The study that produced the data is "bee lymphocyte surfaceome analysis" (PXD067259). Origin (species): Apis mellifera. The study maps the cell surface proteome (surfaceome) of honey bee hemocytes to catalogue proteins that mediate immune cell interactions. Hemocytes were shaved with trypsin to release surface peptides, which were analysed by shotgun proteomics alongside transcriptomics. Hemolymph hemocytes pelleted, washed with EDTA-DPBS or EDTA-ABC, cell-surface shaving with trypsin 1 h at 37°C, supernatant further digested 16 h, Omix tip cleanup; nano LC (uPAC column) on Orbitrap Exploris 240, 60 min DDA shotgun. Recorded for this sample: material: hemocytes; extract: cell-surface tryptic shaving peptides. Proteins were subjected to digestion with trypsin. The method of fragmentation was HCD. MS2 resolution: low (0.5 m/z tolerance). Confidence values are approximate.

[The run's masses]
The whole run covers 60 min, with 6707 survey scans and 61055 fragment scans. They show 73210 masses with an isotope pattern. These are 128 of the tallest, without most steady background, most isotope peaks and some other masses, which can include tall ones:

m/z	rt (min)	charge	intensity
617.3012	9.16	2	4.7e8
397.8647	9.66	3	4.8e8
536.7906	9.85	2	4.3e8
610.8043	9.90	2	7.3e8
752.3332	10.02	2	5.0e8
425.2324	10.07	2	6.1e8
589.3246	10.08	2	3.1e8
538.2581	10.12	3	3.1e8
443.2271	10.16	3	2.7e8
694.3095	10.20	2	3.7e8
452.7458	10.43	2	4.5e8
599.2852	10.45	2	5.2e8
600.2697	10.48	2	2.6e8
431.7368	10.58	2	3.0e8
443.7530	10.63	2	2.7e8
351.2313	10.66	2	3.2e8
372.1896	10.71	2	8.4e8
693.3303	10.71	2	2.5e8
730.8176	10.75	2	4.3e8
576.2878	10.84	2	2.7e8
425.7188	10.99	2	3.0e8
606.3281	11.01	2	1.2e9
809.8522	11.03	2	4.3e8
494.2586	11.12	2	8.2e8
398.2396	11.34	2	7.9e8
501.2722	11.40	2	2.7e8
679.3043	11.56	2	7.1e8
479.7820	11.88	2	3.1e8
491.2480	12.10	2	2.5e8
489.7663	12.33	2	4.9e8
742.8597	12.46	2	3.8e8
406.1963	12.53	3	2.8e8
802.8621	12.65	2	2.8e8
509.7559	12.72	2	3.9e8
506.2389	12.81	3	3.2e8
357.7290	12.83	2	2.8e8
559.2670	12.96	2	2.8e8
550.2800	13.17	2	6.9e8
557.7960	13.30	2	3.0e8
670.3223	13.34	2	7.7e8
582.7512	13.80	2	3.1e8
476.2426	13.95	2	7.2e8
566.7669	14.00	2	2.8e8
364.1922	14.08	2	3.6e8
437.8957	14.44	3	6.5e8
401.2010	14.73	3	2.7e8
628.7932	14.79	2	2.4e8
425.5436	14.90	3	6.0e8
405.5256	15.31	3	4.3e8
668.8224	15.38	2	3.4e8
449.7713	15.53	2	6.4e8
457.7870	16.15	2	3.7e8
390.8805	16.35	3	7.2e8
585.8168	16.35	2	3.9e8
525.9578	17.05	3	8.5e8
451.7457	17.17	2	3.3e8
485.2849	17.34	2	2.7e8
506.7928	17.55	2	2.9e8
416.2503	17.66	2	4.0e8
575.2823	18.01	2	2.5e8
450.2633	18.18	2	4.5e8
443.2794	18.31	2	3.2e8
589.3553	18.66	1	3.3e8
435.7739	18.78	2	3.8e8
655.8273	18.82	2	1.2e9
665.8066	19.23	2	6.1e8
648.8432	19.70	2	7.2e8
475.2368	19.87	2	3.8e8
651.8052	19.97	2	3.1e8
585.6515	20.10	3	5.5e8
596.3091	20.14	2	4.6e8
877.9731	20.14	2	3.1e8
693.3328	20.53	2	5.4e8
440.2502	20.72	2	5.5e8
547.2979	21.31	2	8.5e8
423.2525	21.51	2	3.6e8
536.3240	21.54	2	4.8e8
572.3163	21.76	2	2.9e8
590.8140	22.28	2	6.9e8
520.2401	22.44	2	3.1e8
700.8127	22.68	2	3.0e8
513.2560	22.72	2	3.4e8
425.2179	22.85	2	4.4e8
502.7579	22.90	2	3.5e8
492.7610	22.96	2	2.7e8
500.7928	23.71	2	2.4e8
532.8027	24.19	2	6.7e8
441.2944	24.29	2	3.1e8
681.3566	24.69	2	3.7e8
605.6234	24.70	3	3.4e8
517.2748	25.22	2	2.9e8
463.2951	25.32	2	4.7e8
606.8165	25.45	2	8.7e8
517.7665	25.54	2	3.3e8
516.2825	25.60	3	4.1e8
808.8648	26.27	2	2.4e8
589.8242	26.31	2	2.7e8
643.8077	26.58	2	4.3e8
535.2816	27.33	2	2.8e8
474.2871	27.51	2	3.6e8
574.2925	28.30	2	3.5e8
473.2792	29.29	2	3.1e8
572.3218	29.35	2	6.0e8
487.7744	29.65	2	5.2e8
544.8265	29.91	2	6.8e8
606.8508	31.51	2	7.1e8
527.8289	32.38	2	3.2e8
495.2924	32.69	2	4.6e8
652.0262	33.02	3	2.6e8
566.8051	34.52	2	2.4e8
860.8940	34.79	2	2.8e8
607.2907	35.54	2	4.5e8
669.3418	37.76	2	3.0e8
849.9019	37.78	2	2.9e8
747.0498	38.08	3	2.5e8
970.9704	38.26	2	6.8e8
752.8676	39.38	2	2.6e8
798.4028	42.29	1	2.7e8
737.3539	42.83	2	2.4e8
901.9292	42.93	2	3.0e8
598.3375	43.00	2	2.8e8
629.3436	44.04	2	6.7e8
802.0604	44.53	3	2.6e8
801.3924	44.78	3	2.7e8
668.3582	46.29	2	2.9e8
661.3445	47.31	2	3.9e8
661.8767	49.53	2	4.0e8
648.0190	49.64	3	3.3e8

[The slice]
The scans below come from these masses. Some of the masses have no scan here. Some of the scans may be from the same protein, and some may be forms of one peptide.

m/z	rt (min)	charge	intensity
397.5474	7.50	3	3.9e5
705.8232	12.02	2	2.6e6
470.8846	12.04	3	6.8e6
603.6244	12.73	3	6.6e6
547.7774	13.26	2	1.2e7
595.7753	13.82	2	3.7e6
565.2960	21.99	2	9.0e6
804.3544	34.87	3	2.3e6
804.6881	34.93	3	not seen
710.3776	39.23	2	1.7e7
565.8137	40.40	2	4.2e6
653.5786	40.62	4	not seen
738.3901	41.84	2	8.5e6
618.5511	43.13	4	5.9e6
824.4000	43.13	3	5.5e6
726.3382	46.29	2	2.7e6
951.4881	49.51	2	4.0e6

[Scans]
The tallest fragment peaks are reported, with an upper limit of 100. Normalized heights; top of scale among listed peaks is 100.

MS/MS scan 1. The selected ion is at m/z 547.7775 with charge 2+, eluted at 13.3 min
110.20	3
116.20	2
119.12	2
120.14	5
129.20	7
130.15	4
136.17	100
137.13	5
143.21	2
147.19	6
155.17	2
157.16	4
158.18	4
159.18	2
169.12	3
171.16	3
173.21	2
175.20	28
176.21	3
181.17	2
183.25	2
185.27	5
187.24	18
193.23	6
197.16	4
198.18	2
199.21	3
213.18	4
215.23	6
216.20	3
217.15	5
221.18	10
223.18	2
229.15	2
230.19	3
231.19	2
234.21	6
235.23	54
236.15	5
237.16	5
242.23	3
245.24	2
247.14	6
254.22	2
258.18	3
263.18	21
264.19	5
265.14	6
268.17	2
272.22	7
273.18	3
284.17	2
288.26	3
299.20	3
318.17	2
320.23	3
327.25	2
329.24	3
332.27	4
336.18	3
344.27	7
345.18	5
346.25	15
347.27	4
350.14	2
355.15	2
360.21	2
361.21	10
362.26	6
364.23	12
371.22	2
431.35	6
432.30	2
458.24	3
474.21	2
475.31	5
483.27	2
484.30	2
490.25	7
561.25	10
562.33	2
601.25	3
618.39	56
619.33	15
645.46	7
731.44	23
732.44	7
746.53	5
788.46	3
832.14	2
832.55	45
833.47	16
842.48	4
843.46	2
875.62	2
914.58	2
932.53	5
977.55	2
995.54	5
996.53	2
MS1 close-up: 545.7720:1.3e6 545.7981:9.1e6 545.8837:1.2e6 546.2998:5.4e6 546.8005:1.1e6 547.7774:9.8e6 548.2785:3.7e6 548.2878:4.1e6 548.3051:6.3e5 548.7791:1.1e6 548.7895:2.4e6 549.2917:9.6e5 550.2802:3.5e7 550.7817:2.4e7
Possible identities:
1. VYTLGAEADR (0.99)
Source protein: Spectrin alpha chain isoform X1 (551291, A0A7M7IGA1)
Peak annotations: 136.17 = imm(Y), 157.16 = y1-18, 175.20 = y1, 235.23 = a2, 263.18 = b2, 336.18 = a3, 346.25 = b3-18, 361.21 = y3, 364.23 = b3, 490.25 = y4, 561.25 = y5, 562.33 = y5+i, 601.25 = y6-17, 618.39 = y6, 619.33 = y6+i, 731.44 = y7, 732.44 = y7+i, 832.55 = y8, 833.47 = y8+i, 977.55 = y9-18, 995.54 = y9, 996.53 = y9+i

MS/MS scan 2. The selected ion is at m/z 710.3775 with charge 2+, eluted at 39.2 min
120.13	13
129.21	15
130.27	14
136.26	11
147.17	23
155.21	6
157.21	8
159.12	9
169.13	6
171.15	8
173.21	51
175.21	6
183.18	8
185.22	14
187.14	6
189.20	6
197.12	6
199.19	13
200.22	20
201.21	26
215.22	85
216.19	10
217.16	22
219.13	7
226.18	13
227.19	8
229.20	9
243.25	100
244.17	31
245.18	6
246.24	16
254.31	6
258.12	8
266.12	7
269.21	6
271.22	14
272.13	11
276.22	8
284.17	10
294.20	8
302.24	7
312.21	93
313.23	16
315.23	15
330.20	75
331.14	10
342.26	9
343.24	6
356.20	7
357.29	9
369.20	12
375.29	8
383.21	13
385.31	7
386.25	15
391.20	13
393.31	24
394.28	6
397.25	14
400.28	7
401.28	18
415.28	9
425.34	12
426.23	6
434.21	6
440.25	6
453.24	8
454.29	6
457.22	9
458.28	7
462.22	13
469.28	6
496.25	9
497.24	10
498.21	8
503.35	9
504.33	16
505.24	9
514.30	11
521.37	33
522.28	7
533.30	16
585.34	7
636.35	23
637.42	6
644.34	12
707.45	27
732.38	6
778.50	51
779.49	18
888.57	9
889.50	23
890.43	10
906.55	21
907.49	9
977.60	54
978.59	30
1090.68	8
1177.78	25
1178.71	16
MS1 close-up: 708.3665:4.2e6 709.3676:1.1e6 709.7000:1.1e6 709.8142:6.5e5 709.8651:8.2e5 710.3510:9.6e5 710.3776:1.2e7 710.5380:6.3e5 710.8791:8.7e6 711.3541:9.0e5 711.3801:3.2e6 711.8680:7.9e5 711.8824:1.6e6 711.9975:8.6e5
Possible identities:
1. IESIAQAADQFVK (0.99)
Source protein: Spectrin alpha chain isoform X1 (551291, A0A7M7IGA1)
Peak annotations: 120.13 = imm(F), 129.21 = y1-18, 147.17 = y1, 215.22 = a2, 229.20 = y2-17, 243.25 = b2, 246.24 = y2, 302.24 = a3, 312.21 = b3-18, 330.20 = b3, 375.29 = y3-18, 393.31 = y3, 394.28 = y3+i, 415.28 = a4, 425.34 = b4-18, 496.25 = b5-18, 503.35 = y4-18, 504.33 = y4-17, 514.30 = b5, 521.37 = y4, 522.28 = y4+i, 636.35 = y5, 637.42 = y5+i, 707.45 = y6, 778.50 = y7, 779.49 = y7+i, 889.50 = y8-17, 890.43 = y8-17+i, 906.55 = y8, 907.49 = y8+i, 977.60 = y9, 978.59 = y9+i, 1090.68 = y10, 1177.78 = y11, 1178.71 = y11+i

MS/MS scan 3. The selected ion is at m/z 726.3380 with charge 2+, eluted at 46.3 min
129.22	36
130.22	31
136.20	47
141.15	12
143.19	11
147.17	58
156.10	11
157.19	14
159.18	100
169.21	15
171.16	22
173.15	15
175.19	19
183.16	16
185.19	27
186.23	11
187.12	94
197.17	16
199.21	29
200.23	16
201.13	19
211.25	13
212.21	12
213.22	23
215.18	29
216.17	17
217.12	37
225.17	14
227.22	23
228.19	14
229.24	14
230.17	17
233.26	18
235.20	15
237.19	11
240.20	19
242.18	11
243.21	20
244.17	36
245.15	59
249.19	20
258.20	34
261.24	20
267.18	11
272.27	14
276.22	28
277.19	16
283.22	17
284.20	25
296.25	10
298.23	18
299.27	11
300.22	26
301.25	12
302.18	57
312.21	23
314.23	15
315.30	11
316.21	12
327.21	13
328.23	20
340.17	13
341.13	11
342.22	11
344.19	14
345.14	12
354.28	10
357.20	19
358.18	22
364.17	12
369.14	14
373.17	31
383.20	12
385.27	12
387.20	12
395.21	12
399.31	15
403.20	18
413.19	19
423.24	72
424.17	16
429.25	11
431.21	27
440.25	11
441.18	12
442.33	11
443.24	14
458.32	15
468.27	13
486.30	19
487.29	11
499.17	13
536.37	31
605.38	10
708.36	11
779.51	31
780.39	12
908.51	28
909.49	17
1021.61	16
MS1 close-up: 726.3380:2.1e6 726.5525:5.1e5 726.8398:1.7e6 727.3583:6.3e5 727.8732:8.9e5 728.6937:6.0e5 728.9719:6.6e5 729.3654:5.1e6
Possible identities:
1. DADELEGWIFEK (0.99)
Source protein: Spectrin alpha chain isoform X1 (551291, A0A7M7IGA1)
Peak annotations: 129.22 = y1-18, 147.17 = y1, 169.21 = b2-18, 187.12 = b2, 258.20 = y2-18, 276.22 = y2, 284.20 = b3-18, 302.18 = b3, 403.20 = a4, 413.19 = b4-18, 423.24 = y3, 424.17 = y3+i, 431.21 = b4, 536.37 = y4, 779.51 = y6, 780.39 = y6+i, 908.51 = y7, 909.49 = y7+i, 1021.61 = y8

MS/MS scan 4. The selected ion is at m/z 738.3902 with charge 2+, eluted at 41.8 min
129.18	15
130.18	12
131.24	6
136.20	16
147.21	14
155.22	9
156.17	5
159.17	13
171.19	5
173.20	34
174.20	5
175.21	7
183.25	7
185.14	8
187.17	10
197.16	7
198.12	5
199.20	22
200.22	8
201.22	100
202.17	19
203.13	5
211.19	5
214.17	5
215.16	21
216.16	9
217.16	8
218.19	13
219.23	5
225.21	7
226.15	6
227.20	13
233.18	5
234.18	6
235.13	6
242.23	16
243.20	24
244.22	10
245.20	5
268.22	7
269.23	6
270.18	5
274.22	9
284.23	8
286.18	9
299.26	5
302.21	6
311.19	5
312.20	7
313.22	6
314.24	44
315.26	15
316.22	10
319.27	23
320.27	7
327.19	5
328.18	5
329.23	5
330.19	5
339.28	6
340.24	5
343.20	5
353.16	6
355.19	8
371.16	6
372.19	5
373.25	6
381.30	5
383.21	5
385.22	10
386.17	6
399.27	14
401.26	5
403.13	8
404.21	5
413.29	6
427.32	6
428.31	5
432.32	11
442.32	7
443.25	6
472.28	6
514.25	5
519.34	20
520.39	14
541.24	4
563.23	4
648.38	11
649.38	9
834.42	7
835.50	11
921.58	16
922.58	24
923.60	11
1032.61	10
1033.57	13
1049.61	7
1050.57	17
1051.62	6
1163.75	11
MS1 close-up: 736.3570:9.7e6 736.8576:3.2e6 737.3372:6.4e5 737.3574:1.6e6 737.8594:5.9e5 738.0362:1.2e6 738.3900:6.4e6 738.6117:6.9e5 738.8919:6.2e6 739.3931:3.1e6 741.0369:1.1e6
Possible identities:
1. AEILQSWESLTAK (0.99)
Source protein: Spectrin alpha chain isoform X1 (551291, A0A7M7IGA1)
Peak annotations: 129.18 = y1-18, 147.21 = y1, 159.17 = imm(W), 173.20 = a2, 183.25 = b2-18, 201.22 = b2, 218.19 = y2, 286.18 = a3, 302.21 = y3-17, 314.24 = b3, 319.27 = y3, 399.27 = a4, 427.32 = b4, 432.32 = y4, 519.34 = y5, 648.38 = y6, 834.42 = y7, 921.58 = y8, 1032.61 = y9-17, 1049.61 = y9

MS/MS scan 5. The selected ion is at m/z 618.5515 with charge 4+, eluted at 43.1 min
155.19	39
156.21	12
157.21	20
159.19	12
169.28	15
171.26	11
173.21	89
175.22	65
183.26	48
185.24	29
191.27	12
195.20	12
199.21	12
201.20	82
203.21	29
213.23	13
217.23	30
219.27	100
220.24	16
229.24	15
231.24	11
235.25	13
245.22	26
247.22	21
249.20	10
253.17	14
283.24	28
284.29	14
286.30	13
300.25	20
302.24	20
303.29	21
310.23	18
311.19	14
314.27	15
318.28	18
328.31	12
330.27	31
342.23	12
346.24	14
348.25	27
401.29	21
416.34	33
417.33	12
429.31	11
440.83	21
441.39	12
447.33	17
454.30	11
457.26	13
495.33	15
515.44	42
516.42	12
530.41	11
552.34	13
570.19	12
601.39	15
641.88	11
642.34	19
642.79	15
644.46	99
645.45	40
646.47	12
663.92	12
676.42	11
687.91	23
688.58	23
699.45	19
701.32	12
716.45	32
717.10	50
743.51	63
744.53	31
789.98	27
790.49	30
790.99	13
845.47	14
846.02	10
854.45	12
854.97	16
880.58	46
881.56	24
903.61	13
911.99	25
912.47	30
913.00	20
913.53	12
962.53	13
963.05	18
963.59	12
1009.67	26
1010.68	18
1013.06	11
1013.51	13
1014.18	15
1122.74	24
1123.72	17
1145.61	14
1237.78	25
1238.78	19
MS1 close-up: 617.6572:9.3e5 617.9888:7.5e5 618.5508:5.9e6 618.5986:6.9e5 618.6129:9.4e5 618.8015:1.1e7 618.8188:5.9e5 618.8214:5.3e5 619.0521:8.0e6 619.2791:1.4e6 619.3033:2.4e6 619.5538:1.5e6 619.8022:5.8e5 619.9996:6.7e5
Possible identities:
1. EAFVTTDEFGHDLEHVEVLQR (0.99)
Source protein: Spectrin alpha chain isoform X1 (551291, A0A7M7IGA1)
Peak annotations: 157.21 = y1-18, 173.21 = a2, 175.22 = y1, 201.20 = b2, 303.29 = y2, 330.27 = b3-18, 348.25 = b3, 416.34 = y3, 417.33 = y3+i, 429.31 = b4-18, 447.33 = b4, 515.44 = y4, 516.42 = y4+i, 644.46 = y5, 645.45 = y5+i, 687.91 = y11(2+), 716.45 = y12(2+), 743.51 = y6, 744.53 = y6+i, 789.98 = y13(2+), 854.45 = y14(2+), 880.58 = y7, 881.56 = y7+i, 911.99 = y15(2+), 962.53 = y16(2+), 1009.67 = y8, 1010.68 = y8+i, 1013.06 = y17(2+), 1122.74 = y9, 1123.72 = y9+i, 1237.78 = y10, 1238.78 = y10+i

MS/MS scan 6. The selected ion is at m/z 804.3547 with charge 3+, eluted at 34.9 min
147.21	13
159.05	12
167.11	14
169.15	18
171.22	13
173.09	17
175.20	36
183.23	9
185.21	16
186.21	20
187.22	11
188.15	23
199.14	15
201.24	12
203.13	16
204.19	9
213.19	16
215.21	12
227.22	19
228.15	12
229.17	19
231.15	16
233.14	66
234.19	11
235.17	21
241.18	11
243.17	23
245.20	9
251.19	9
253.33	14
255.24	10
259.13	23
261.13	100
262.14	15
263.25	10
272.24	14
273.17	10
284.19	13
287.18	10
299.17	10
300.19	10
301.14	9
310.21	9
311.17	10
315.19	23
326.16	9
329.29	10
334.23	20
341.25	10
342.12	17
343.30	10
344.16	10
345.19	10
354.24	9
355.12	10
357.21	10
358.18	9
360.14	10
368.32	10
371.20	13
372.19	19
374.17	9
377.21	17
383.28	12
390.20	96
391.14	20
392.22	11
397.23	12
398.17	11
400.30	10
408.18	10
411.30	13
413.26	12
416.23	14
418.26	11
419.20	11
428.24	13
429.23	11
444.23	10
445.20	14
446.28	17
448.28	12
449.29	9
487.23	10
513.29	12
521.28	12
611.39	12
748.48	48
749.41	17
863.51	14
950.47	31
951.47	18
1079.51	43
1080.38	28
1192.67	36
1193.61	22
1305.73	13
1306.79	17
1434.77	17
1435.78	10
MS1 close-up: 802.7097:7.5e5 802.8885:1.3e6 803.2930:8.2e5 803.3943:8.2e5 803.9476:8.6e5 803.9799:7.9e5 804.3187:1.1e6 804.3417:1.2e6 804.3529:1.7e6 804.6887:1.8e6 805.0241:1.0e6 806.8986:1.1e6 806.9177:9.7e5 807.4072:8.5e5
Possible identities:
1. MEEMVATGQELIESDHYASDR (0.99)
Source protein: Spectrin alpha chain isoform X1 (551291, A0A7M7IGA1)
Peak annotations: 175.20 = y1, 233.14 = a2, 243.17 = b2-18, 261.13 = b2, 272.24 = y2-18, 372.19 = b3-18, 377.21 = y3, 390.20 = b3, 391.14 = b3+i, 448.28 = y4, 521.28 = b4, 611.39 = y5, 748.48 = y6, 749.41 = y6+i, 863.51 = y7, 950.47 = y8, 951.47 = y8+i, 1079.51 = y9, 1080.38 = y9+i, 1192.67 = y10, 1193.61 = y10+i, 1305.73 = y11, 1434.77 = y12, 1435.78 = y12+i

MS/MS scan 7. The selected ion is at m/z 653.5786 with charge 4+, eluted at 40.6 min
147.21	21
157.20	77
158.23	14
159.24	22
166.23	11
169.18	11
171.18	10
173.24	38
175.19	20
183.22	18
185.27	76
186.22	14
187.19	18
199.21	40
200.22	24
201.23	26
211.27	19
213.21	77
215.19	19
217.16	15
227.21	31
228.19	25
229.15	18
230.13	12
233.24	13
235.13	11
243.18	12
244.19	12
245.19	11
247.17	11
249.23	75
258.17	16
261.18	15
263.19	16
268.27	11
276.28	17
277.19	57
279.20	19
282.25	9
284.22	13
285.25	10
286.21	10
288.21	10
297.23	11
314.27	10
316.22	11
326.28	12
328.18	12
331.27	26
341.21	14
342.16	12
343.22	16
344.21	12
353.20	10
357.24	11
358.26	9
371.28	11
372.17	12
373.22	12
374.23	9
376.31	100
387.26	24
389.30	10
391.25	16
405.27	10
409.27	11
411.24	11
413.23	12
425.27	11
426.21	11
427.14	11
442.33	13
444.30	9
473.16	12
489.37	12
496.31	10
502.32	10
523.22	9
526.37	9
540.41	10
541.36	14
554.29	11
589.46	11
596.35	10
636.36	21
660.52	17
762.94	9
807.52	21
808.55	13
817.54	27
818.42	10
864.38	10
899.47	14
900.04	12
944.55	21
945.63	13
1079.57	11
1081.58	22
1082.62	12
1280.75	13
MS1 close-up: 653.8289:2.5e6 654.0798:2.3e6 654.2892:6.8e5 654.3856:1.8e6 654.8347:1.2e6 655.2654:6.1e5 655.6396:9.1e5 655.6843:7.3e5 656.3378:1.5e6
Possible identities:
1. AIVSLDNTGSEMIAQHHFASDVIR (0.99)
Source protein: Spectrin alpha chain isoform X1 (551291, A0A7M7IGA1)
Peak annotations: 157.20 = a2 or y1-18, 175.19 = y1, 185.27 = b2, 284.22 = b3, 288.21 = y2, 371.28 = b4, 387.26 = y3, 502.32 = y4, 589.46 = y5, 660.52 = y6, 762.94 = y13(2+), 807.52 = y7, 808.55 = y7+i, 899.47 = y16(2+), 944.55 = y8, 945.63 = y8+i, 1081.58 = y9, 1082.62 = y9+i, 1280.75 = y11

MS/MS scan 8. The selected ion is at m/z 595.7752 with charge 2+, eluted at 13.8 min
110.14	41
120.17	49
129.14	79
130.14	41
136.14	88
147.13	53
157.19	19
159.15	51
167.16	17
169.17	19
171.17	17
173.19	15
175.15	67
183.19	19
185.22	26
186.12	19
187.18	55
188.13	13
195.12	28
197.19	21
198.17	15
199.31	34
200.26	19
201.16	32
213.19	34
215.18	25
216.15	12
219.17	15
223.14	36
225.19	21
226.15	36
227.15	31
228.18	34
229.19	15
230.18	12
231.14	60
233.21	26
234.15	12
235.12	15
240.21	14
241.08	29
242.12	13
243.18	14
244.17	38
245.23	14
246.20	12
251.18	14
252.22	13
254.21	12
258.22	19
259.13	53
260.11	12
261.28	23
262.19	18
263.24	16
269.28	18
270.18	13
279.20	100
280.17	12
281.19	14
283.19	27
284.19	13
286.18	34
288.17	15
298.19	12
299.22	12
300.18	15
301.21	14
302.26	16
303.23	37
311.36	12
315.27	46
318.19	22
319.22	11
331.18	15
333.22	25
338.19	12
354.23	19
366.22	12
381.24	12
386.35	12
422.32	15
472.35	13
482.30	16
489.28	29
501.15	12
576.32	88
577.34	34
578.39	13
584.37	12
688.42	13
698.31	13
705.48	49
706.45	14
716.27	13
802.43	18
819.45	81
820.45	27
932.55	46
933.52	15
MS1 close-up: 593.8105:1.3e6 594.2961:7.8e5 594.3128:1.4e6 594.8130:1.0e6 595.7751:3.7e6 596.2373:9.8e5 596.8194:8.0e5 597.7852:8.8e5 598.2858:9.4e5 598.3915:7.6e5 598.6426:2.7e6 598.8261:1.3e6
Possible identities:
1. EELNESWQR (0.99)
Source protein: Spectrin alpha chain isoform X1 (551291, A0A7M7IGA1)
Peak annotations: 157.19 = y1-18, 159.15 = imm(W), 175.15 = y1, 231.14 = a2, 241.08 = b2-18, 259.13 = b2, 303.23 = y2, 354.23 = b3-18, 489.28 = y3, 576.32 = y4, 577.34 = y4+i, 705.48 = y5, 706.45 = y5+i, 802.43 = y6-17, 819.45 = y6, 820.45 = y6+i, 932.55 = y7, 933.52 = y7+i

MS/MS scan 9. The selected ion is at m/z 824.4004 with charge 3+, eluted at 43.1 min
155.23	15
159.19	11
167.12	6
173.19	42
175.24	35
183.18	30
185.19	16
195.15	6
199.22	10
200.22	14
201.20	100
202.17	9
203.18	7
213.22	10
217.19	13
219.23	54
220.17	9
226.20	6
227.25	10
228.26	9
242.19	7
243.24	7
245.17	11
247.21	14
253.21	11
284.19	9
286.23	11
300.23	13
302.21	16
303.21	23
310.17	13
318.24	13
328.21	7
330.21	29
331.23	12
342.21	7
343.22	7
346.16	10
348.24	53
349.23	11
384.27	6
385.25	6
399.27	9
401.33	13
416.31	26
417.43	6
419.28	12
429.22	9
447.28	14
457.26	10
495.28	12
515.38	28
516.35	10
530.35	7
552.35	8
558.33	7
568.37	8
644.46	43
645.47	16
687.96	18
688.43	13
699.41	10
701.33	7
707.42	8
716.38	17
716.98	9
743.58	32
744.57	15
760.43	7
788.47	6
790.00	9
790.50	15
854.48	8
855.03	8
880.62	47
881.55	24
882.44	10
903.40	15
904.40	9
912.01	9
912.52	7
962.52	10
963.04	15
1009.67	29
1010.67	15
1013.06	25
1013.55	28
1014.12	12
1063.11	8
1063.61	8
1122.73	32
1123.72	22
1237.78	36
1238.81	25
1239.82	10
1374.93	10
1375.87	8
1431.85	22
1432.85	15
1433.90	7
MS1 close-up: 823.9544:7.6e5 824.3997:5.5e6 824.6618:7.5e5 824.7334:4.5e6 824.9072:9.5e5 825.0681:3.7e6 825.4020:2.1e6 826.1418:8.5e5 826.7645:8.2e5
The same neutral mass as scan 5, in a different charge state and at about the same time. The peaks in common include scan 5's y10, y11(2+), y12(2+), y13(2+), y14(2+), y15(2+), y16(2+) and y17(2+).
Possible identities:
1. EAFVTTDEFGHDLEHVEVLQR (0.99)
Source protein: Spectrin alpha chain isoform X1 (551291, A0A7M7IGA1)
Peak annotations: 173.19 = a2, 175.24 = y1, 183.18 = b2-18, 201.20 = b2, 286.23 = y2-17, 303.21 = y2, 330.21 = b3-18, 348.24 = b3, 416.31 = y3, 417.43 = y3+i, 447.28 = b4, 515.38 = y4, 516.35 = y4+i, 530.35 = b5-18, 644.46 = y5, 645.47 = y5+i, 687.96 = y11(2+), 707.42 = y12-18(2+), 716.38 = y12(2+), 743.58 = y6, 744.57 = y6+i, 790.00 = y13(2+), 854.48 = y14(2+), 880.62 = y7, 881.55 = y7+i, 912.01 = y15(2+), 962.52 = y16(2+), 1009.67 = y8, 1010.67 = y8+i, 1013.06 = y17(2+), 1122.73 = y9, 1123.72 = y9+i, 1237.78 = y10, 1238.81 = y10+i, 1374.93 = y11, 1375.87 = y11+i, 1431.85 = y12, 1432.85 = y12+i

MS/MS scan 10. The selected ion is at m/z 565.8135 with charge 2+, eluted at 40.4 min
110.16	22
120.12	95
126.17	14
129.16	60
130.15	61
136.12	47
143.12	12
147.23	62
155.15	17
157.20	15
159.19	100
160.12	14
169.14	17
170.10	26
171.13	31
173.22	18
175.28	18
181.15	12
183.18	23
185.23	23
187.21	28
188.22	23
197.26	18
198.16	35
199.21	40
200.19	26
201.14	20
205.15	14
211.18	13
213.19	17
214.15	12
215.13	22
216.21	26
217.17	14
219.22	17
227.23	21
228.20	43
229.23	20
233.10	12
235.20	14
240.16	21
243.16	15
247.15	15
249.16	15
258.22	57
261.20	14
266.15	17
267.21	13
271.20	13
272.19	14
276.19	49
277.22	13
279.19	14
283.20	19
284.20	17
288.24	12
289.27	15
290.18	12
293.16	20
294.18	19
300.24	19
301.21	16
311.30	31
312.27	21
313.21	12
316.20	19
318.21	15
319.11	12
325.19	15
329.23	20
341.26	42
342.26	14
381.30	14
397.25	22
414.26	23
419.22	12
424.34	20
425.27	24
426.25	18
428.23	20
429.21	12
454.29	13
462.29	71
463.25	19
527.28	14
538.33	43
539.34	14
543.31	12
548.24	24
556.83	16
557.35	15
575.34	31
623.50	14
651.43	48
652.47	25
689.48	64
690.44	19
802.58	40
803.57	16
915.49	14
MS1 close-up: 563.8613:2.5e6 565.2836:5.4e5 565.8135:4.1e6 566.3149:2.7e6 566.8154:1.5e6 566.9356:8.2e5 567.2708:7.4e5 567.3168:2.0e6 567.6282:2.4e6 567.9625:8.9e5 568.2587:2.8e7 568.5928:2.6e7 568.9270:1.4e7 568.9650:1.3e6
Possible identities:
1. QSLLNLWEK (0.99)
Source protein: Spectrin alpha chain isoform X1 (551291, A0A7M7IGA1)
Peak annotations: 129.16 = y1-18, 147.23 = y1, 159.19 = imm(W), 198.16 = b2-18, 199.21 = b2-17, 216.21 = b2, 276.19 = y2, 311.30 = b3-18, 329.23 = b3, 424.34 = b4-18, 462.29 = y3, 463.25 = y3+i, 556.83 = p-18(2+), 575.34 = y4, 651.43 = b6-18, 689.48 = y5, 690.44 = y5+i, 802.58 = y6, 803.57 = y6+i

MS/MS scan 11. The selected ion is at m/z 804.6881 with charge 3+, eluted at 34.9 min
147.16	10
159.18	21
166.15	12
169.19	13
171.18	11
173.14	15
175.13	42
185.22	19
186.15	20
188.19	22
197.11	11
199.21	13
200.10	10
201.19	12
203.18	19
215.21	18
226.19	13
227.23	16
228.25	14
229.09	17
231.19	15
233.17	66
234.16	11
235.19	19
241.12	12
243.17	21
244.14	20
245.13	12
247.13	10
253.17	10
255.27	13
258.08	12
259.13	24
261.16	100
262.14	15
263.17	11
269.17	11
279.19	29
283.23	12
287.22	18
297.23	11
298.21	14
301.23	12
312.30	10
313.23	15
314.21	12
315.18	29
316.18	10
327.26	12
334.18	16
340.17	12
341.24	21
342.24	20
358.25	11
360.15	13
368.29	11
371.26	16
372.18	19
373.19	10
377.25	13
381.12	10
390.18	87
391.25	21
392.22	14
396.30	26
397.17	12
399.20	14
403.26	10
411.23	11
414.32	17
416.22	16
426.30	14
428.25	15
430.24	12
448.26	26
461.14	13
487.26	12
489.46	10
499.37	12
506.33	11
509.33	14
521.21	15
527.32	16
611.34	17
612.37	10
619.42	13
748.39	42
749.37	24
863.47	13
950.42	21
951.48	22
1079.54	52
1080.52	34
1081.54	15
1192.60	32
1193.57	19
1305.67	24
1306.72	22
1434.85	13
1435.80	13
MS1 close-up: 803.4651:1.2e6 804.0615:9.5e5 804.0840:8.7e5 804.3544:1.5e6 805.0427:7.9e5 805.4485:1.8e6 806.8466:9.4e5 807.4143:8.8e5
Possible identities:
1. MEEMVATGQELIESDHYASDR as its M+1 isotope (0.99)
Source protein: Spectrin alpha chain isoform X1 (551291, A0A7M7IGA1)
Peak annotations: 175.13 = y1, 233.17 = a2, 243.17 = b2-18, 261.16 = b2, 372.18 = b3-18, 377.25 = y3, 390.18 = b3, 391.25 = b3+i, 448.26 = y4, 521.21 = b4, 611.34 = y5, 748.39 = y6, 749.37 = y6+i, 863.47 = y7, 950.42 = y8, 1079.54 = y9, 1080.52 = y9+i, 1192.60 = y10, 1193.57 = y10+i, 1305.67 = y11, 1306.72 = y11+i

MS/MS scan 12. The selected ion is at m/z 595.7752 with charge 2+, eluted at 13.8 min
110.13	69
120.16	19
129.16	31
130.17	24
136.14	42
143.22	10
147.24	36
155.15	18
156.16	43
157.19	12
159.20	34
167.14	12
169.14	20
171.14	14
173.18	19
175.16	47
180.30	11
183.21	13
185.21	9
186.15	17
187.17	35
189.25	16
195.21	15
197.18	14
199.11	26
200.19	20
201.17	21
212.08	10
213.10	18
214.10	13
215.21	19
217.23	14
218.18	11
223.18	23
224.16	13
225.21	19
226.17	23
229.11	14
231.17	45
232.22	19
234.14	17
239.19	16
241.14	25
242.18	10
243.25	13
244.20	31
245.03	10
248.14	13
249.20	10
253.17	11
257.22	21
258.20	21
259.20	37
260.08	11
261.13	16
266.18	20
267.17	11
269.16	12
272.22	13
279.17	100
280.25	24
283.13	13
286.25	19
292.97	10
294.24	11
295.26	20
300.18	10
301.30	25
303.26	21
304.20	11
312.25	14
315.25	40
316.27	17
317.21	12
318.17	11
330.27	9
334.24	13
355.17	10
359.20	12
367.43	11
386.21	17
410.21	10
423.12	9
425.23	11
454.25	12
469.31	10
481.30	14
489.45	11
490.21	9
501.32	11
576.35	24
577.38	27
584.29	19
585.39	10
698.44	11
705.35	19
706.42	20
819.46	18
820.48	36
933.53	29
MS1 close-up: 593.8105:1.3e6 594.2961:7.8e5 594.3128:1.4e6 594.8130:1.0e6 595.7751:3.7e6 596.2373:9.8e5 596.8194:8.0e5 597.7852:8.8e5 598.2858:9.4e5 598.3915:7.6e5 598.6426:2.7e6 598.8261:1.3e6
Same precursor as scan 8 and at about the same time. Shared peaks include scan 8's b2, y1, y2, y3, y4, y5 and y6.
Possible identities:
1. EELNESWQR (0.99)
Source protein: Spectrin alpha chain isoform X1 (551291, A0A7M7IGA1)
Peak annotations: 159.20 = imm(W), 175.16 = y1, 231.17 = a2, 241.14 = b2-18, 259.20 = b2, 303.26 = y2, 489.45 = y3, 576.35 = y4, 705.35 = y5, 819.46 = y6

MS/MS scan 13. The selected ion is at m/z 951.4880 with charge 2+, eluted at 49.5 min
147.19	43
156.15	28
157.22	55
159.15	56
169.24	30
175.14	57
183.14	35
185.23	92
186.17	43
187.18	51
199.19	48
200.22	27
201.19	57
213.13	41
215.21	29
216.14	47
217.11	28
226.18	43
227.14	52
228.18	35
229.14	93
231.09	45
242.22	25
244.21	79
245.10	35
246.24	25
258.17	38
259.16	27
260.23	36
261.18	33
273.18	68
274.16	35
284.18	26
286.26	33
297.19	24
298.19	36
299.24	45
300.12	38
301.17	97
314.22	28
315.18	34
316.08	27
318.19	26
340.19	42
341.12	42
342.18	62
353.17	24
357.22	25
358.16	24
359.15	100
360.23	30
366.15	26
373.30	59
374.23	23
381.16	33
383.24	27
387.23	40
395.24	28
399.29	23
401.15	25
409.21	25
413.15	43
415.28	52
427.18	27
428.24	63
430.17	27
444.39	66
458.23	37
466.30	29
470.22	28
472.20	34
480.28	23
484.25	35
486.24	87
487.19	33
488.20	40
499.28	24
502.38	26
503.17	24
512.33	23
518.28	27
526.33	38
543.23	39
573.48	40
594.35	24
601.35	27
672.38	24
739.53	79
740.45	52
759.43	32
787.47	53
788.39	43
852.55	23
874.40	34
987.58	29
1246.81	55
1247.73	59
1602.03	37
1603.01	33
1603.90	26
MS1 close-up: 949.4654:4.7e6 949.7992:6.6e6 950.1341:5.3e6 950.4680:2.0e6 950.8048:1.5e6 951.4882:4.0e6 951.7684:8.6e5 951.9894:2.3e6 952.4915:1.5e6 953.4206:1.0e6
Possible identities:
1. LANEDLGDSLDSVEALIK (0.99)
Source protein: Spectrin alpha chain isoform X1 (551291, A0A7M7IGA1)
Peak annotations: 147.19 = y1, 157.22 = a2, 185.23 = b2, 242.22 = y2-18, 260.23 = y2, 299.24 = b3, 373.30 = y3, 428.24 = b4, 444.39 = y4, 543.23 = b5, 573.48 = y5, 672.38 = y6, 759.43 = y7, 874.40 = y8, 987.58 = y9, 1246.81 = y12, 1603.90 = y15

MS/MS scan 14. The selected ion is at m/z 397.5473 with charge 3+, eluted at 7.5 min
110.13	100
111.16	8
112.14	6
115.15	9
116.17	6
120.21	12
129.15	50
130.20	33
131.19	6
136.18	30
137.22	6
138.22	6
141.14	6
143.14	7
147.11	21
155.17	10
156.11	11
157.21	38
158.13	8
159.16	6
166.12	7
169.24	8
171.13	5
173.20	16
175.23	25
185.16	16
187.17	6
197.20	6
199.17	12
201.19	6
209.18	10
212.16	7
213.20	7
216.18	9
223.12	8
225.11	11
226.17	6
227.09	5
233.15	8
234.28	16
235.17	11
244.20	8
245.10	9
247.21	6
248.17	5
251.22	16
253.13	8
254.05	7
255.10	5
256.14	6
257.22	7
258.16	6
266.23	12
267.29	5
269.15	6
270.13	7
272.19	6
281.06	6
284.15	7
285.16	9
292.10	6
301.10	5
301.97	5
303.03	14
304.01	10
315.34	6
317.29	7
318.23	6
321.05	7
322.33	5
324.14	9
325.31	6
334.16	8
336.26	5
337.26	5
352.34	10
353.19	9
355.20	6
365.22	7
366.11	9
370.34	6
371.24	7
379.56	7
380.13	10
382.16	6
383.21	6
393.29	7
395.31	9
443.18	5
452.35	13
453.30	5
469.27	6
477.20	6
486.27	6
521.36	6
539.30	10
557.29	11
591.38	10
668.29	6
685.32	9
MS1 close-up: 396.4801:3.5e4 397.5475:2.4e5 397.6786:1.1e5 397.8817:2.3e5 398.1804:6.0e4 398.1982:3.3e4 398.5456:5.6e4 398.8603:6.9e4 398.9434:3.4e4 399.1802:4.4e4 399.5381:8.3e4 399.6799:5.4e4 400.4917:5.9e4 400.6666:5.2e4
Possible identities:
1. LAAIHQADHSK (0.99)
Source protein: Spectrin alpha chain isoform X1 (551291, A0A7M7IGA1)
Peak annotations: 110.13 = imm(H), 129.15 = y1-18, 147.11 = y1, 157.21 = a2, 185.16 = b2, 216.18 = y2-18, 234.28 = y2, 256.14 = b3, 371.24 = y3, 486.27 = y4, 539.30 = y10(2+) or y5-18, 557.29 = y5, 685.32 = y6

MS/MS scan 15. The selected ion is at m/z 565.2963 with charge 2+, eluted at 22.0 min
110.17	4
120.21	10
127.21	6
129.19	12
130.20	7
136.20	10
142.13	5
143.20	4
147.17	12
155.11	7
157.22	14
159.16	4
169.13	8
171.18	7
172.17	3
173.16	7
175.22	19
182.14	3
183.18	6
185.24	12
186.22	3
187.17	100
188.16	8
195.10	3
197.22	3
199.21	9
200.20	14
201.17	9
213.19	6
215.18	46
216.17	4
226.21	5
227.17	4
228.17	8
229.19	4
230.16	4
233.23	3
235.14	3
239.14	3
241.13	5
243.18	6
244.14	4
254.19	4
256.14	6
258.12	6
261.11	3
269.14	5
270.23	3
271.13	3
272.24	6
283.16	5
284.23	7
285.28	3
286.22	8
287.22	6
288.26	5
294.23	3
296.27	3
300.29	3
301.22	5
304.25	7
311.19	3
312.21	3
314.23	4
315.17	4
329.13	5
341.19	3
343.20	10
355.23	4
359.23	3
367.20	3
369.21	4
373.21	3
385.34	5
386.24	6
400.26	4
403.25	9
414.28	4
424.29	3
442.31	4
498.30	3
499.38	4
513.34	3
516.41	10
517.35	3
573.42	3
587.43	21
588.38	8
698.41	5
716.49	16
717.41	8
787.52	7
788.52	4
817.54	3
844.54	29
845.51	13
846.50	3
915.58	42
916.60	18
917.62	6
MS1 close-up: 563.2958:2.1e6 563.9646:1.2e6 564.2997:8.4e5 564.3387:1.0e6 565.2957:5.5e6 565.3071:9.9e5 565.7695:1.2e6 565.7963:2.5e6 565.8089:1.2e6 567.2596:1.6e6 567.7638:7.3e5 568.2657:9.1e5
Possible identities:
1. DVAGAEALVER (0.99)
Source protein: Spectrin alpha chain isoform X1 (551291, A0A7M7IGA1)
Peak annotations: 157.22 = y1-18, 175.22 = y1, 187.17 = a2, 197.22 = b2-18, 215.18 = b2, 286.22 = b3, 304.25 = y2, 343.20 = b4, 403.25 = y3, 414.28 = b5, 516.41 = y4, 517.35 = y4+i, 587.43 = y5, 588.38 = y5+i, 716.49 = y6, 717.41 = y6+i, 787.52 = y7, 788.52 = y7+i, 844.54 = y8, 845.51 = y8+i, 915.58 = y9, 916.60 = y9+i

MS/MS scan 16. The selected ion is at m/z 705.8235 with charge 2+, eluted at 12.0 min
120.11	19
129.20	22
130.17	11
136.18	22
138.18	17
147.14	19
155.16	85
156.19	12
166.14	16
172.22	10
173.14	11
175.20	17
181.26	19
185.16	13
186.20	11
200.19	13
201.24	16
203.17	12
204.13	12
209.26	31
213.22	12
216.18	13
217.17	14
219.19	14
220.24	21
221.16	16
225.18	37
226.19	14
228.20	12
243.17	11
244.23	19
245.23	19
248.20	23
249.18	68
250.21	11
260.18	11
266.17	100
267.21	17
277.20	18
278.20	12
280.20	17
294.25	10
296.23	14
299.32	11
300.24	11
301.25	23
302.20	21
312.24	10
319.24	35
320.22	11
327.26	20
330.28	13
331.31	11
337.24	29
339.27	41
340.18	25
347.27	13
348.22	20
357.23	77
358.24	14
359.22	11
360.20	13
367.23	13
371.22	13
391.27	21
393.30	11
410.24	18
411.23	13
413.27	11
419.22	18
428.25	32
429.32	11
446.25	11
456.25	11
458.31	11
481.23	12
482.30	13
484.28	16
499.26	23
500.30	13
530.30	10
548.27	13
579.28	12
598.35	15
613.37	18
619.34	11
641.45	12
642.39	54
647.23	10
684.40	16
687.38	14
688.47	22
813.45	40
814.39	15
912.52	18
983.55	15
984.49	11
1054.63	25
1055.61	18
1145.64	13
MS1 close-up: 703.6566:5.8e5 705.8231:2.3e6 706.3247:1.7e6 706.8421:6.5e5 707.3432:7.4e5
Possible identities:
1. HQAFEAEVAAHSN (0.99)
Source protein: Spectrin alpha chain isoform X1 (551291, A0A7M7IGA1)
Peak annotations: 120.11 = imm(F), 203.17 = y2-17, 220.24 = y2, 248.20 = b2-18, 249.18 = b2-17, 266.17 = b2, 319.24 = b3-18, 337.24 = b3, 357.23 = y3, 358.24 = y3+i, 410.24 = y4-18, 428.25 = y4, 429.32 = y4+i, 482.30 = y5-17, 484.28 = b4, 499.26 = y5, 598.35 = y6, 613.37 = b5, 684.40 = b6, 813.45 = b7, 814.39 = b7+i, 912.52 = b8, 983.55 = b9, 984.49 = b9+i, 1054.63 = b10, 1055.61 = b10+i, 1145.64 = y11

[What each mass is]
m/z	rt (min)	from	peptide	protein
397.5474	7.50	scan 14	LAAIHQADHSK	Spectrin alpha chain isoform X1 (A0A7M7IGA1)
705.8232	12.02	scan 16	HQAFEAEVAAHSN	Spectrin alpha chain isoform X1 (A0A7M7IGA1)
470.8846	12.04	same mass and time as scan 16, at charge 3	HQAFEAEVAAHSN	Spectrin alpha chain isoform X1 (A0A7M7IGA1)
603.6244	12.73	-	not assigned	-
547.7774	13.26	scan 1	VYTLGAEADR	Spectrin alpha chain isoform X1 (A0A7M7IGA1)
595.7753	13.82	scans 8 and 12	EELNESWQR	Spectrin alpha chain isoform X1 (A0A7M7IGA1)
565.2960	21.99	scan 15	DVAGAEALVER	Spectrin alpha chain isoform X1 (A0A7M7IGA1)
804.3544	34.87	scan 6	MEEMVATGQELIESDHYASDR	Spectrin alpha chain isoform X1 (A0A7M7IGA1)
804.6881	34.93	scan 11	MEEMVATGQELIESDHYASDR as its M+1 isotope	Spectrin alpha chain isoform X1 (A0A7M7IGA1)
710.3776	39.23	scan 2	IESIAQAADQFVK	Spectrin alpha chain isoform X1 (A0A7M7IGA1)
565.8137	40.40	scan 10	QSLLNLWEK	Spectrin alpha chain isoform X1 (A0A7M7IGA1)
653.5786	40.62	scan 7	AIVSLDNTGSEMIAQHHFASDVIR	Spectrin alpha chain isoform X1 (A0A7M7IGA1)
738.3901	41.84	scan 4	AEILQSWESLTAK	Spectrin alpha chain isoform X1 (A0A7M7IGA1)
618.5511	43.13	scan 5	EAFVTTDEFGHDLEHVEVLQR	Spectrin alpha chain isoform X1 (A0A7M7IGA1)
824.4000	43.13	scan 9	EAFVTTDEFGHDLEHVEVLQR	Spectrin alpha chain isoform X1 (A0A7M7IGA1)
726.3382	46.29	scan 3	DADELEGWIFEK	Spectrin alpha chain isoform X1 (A0A7M7IGA1)
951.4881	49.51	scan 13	LANEDLGDSLDSVEALIK	Spectrin alpha chain isoform X1 (A0A7M7IGA1)

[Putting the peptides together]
- Scans 1, 2, 3, 4, 5, 6, 7, 8, 9, 10, 11, 12, 13, 14, 15 and 16: 13 peptides of Spectrin alpha chain isoform X1 (551291, A0A7M7IGA1). These scans cover residues 55-66, 88-124, 172-192, 234-242, 314-334, 341-353, 396-406, 454-462, 494-511, 632-652 and 738-750 of its 2433 residues.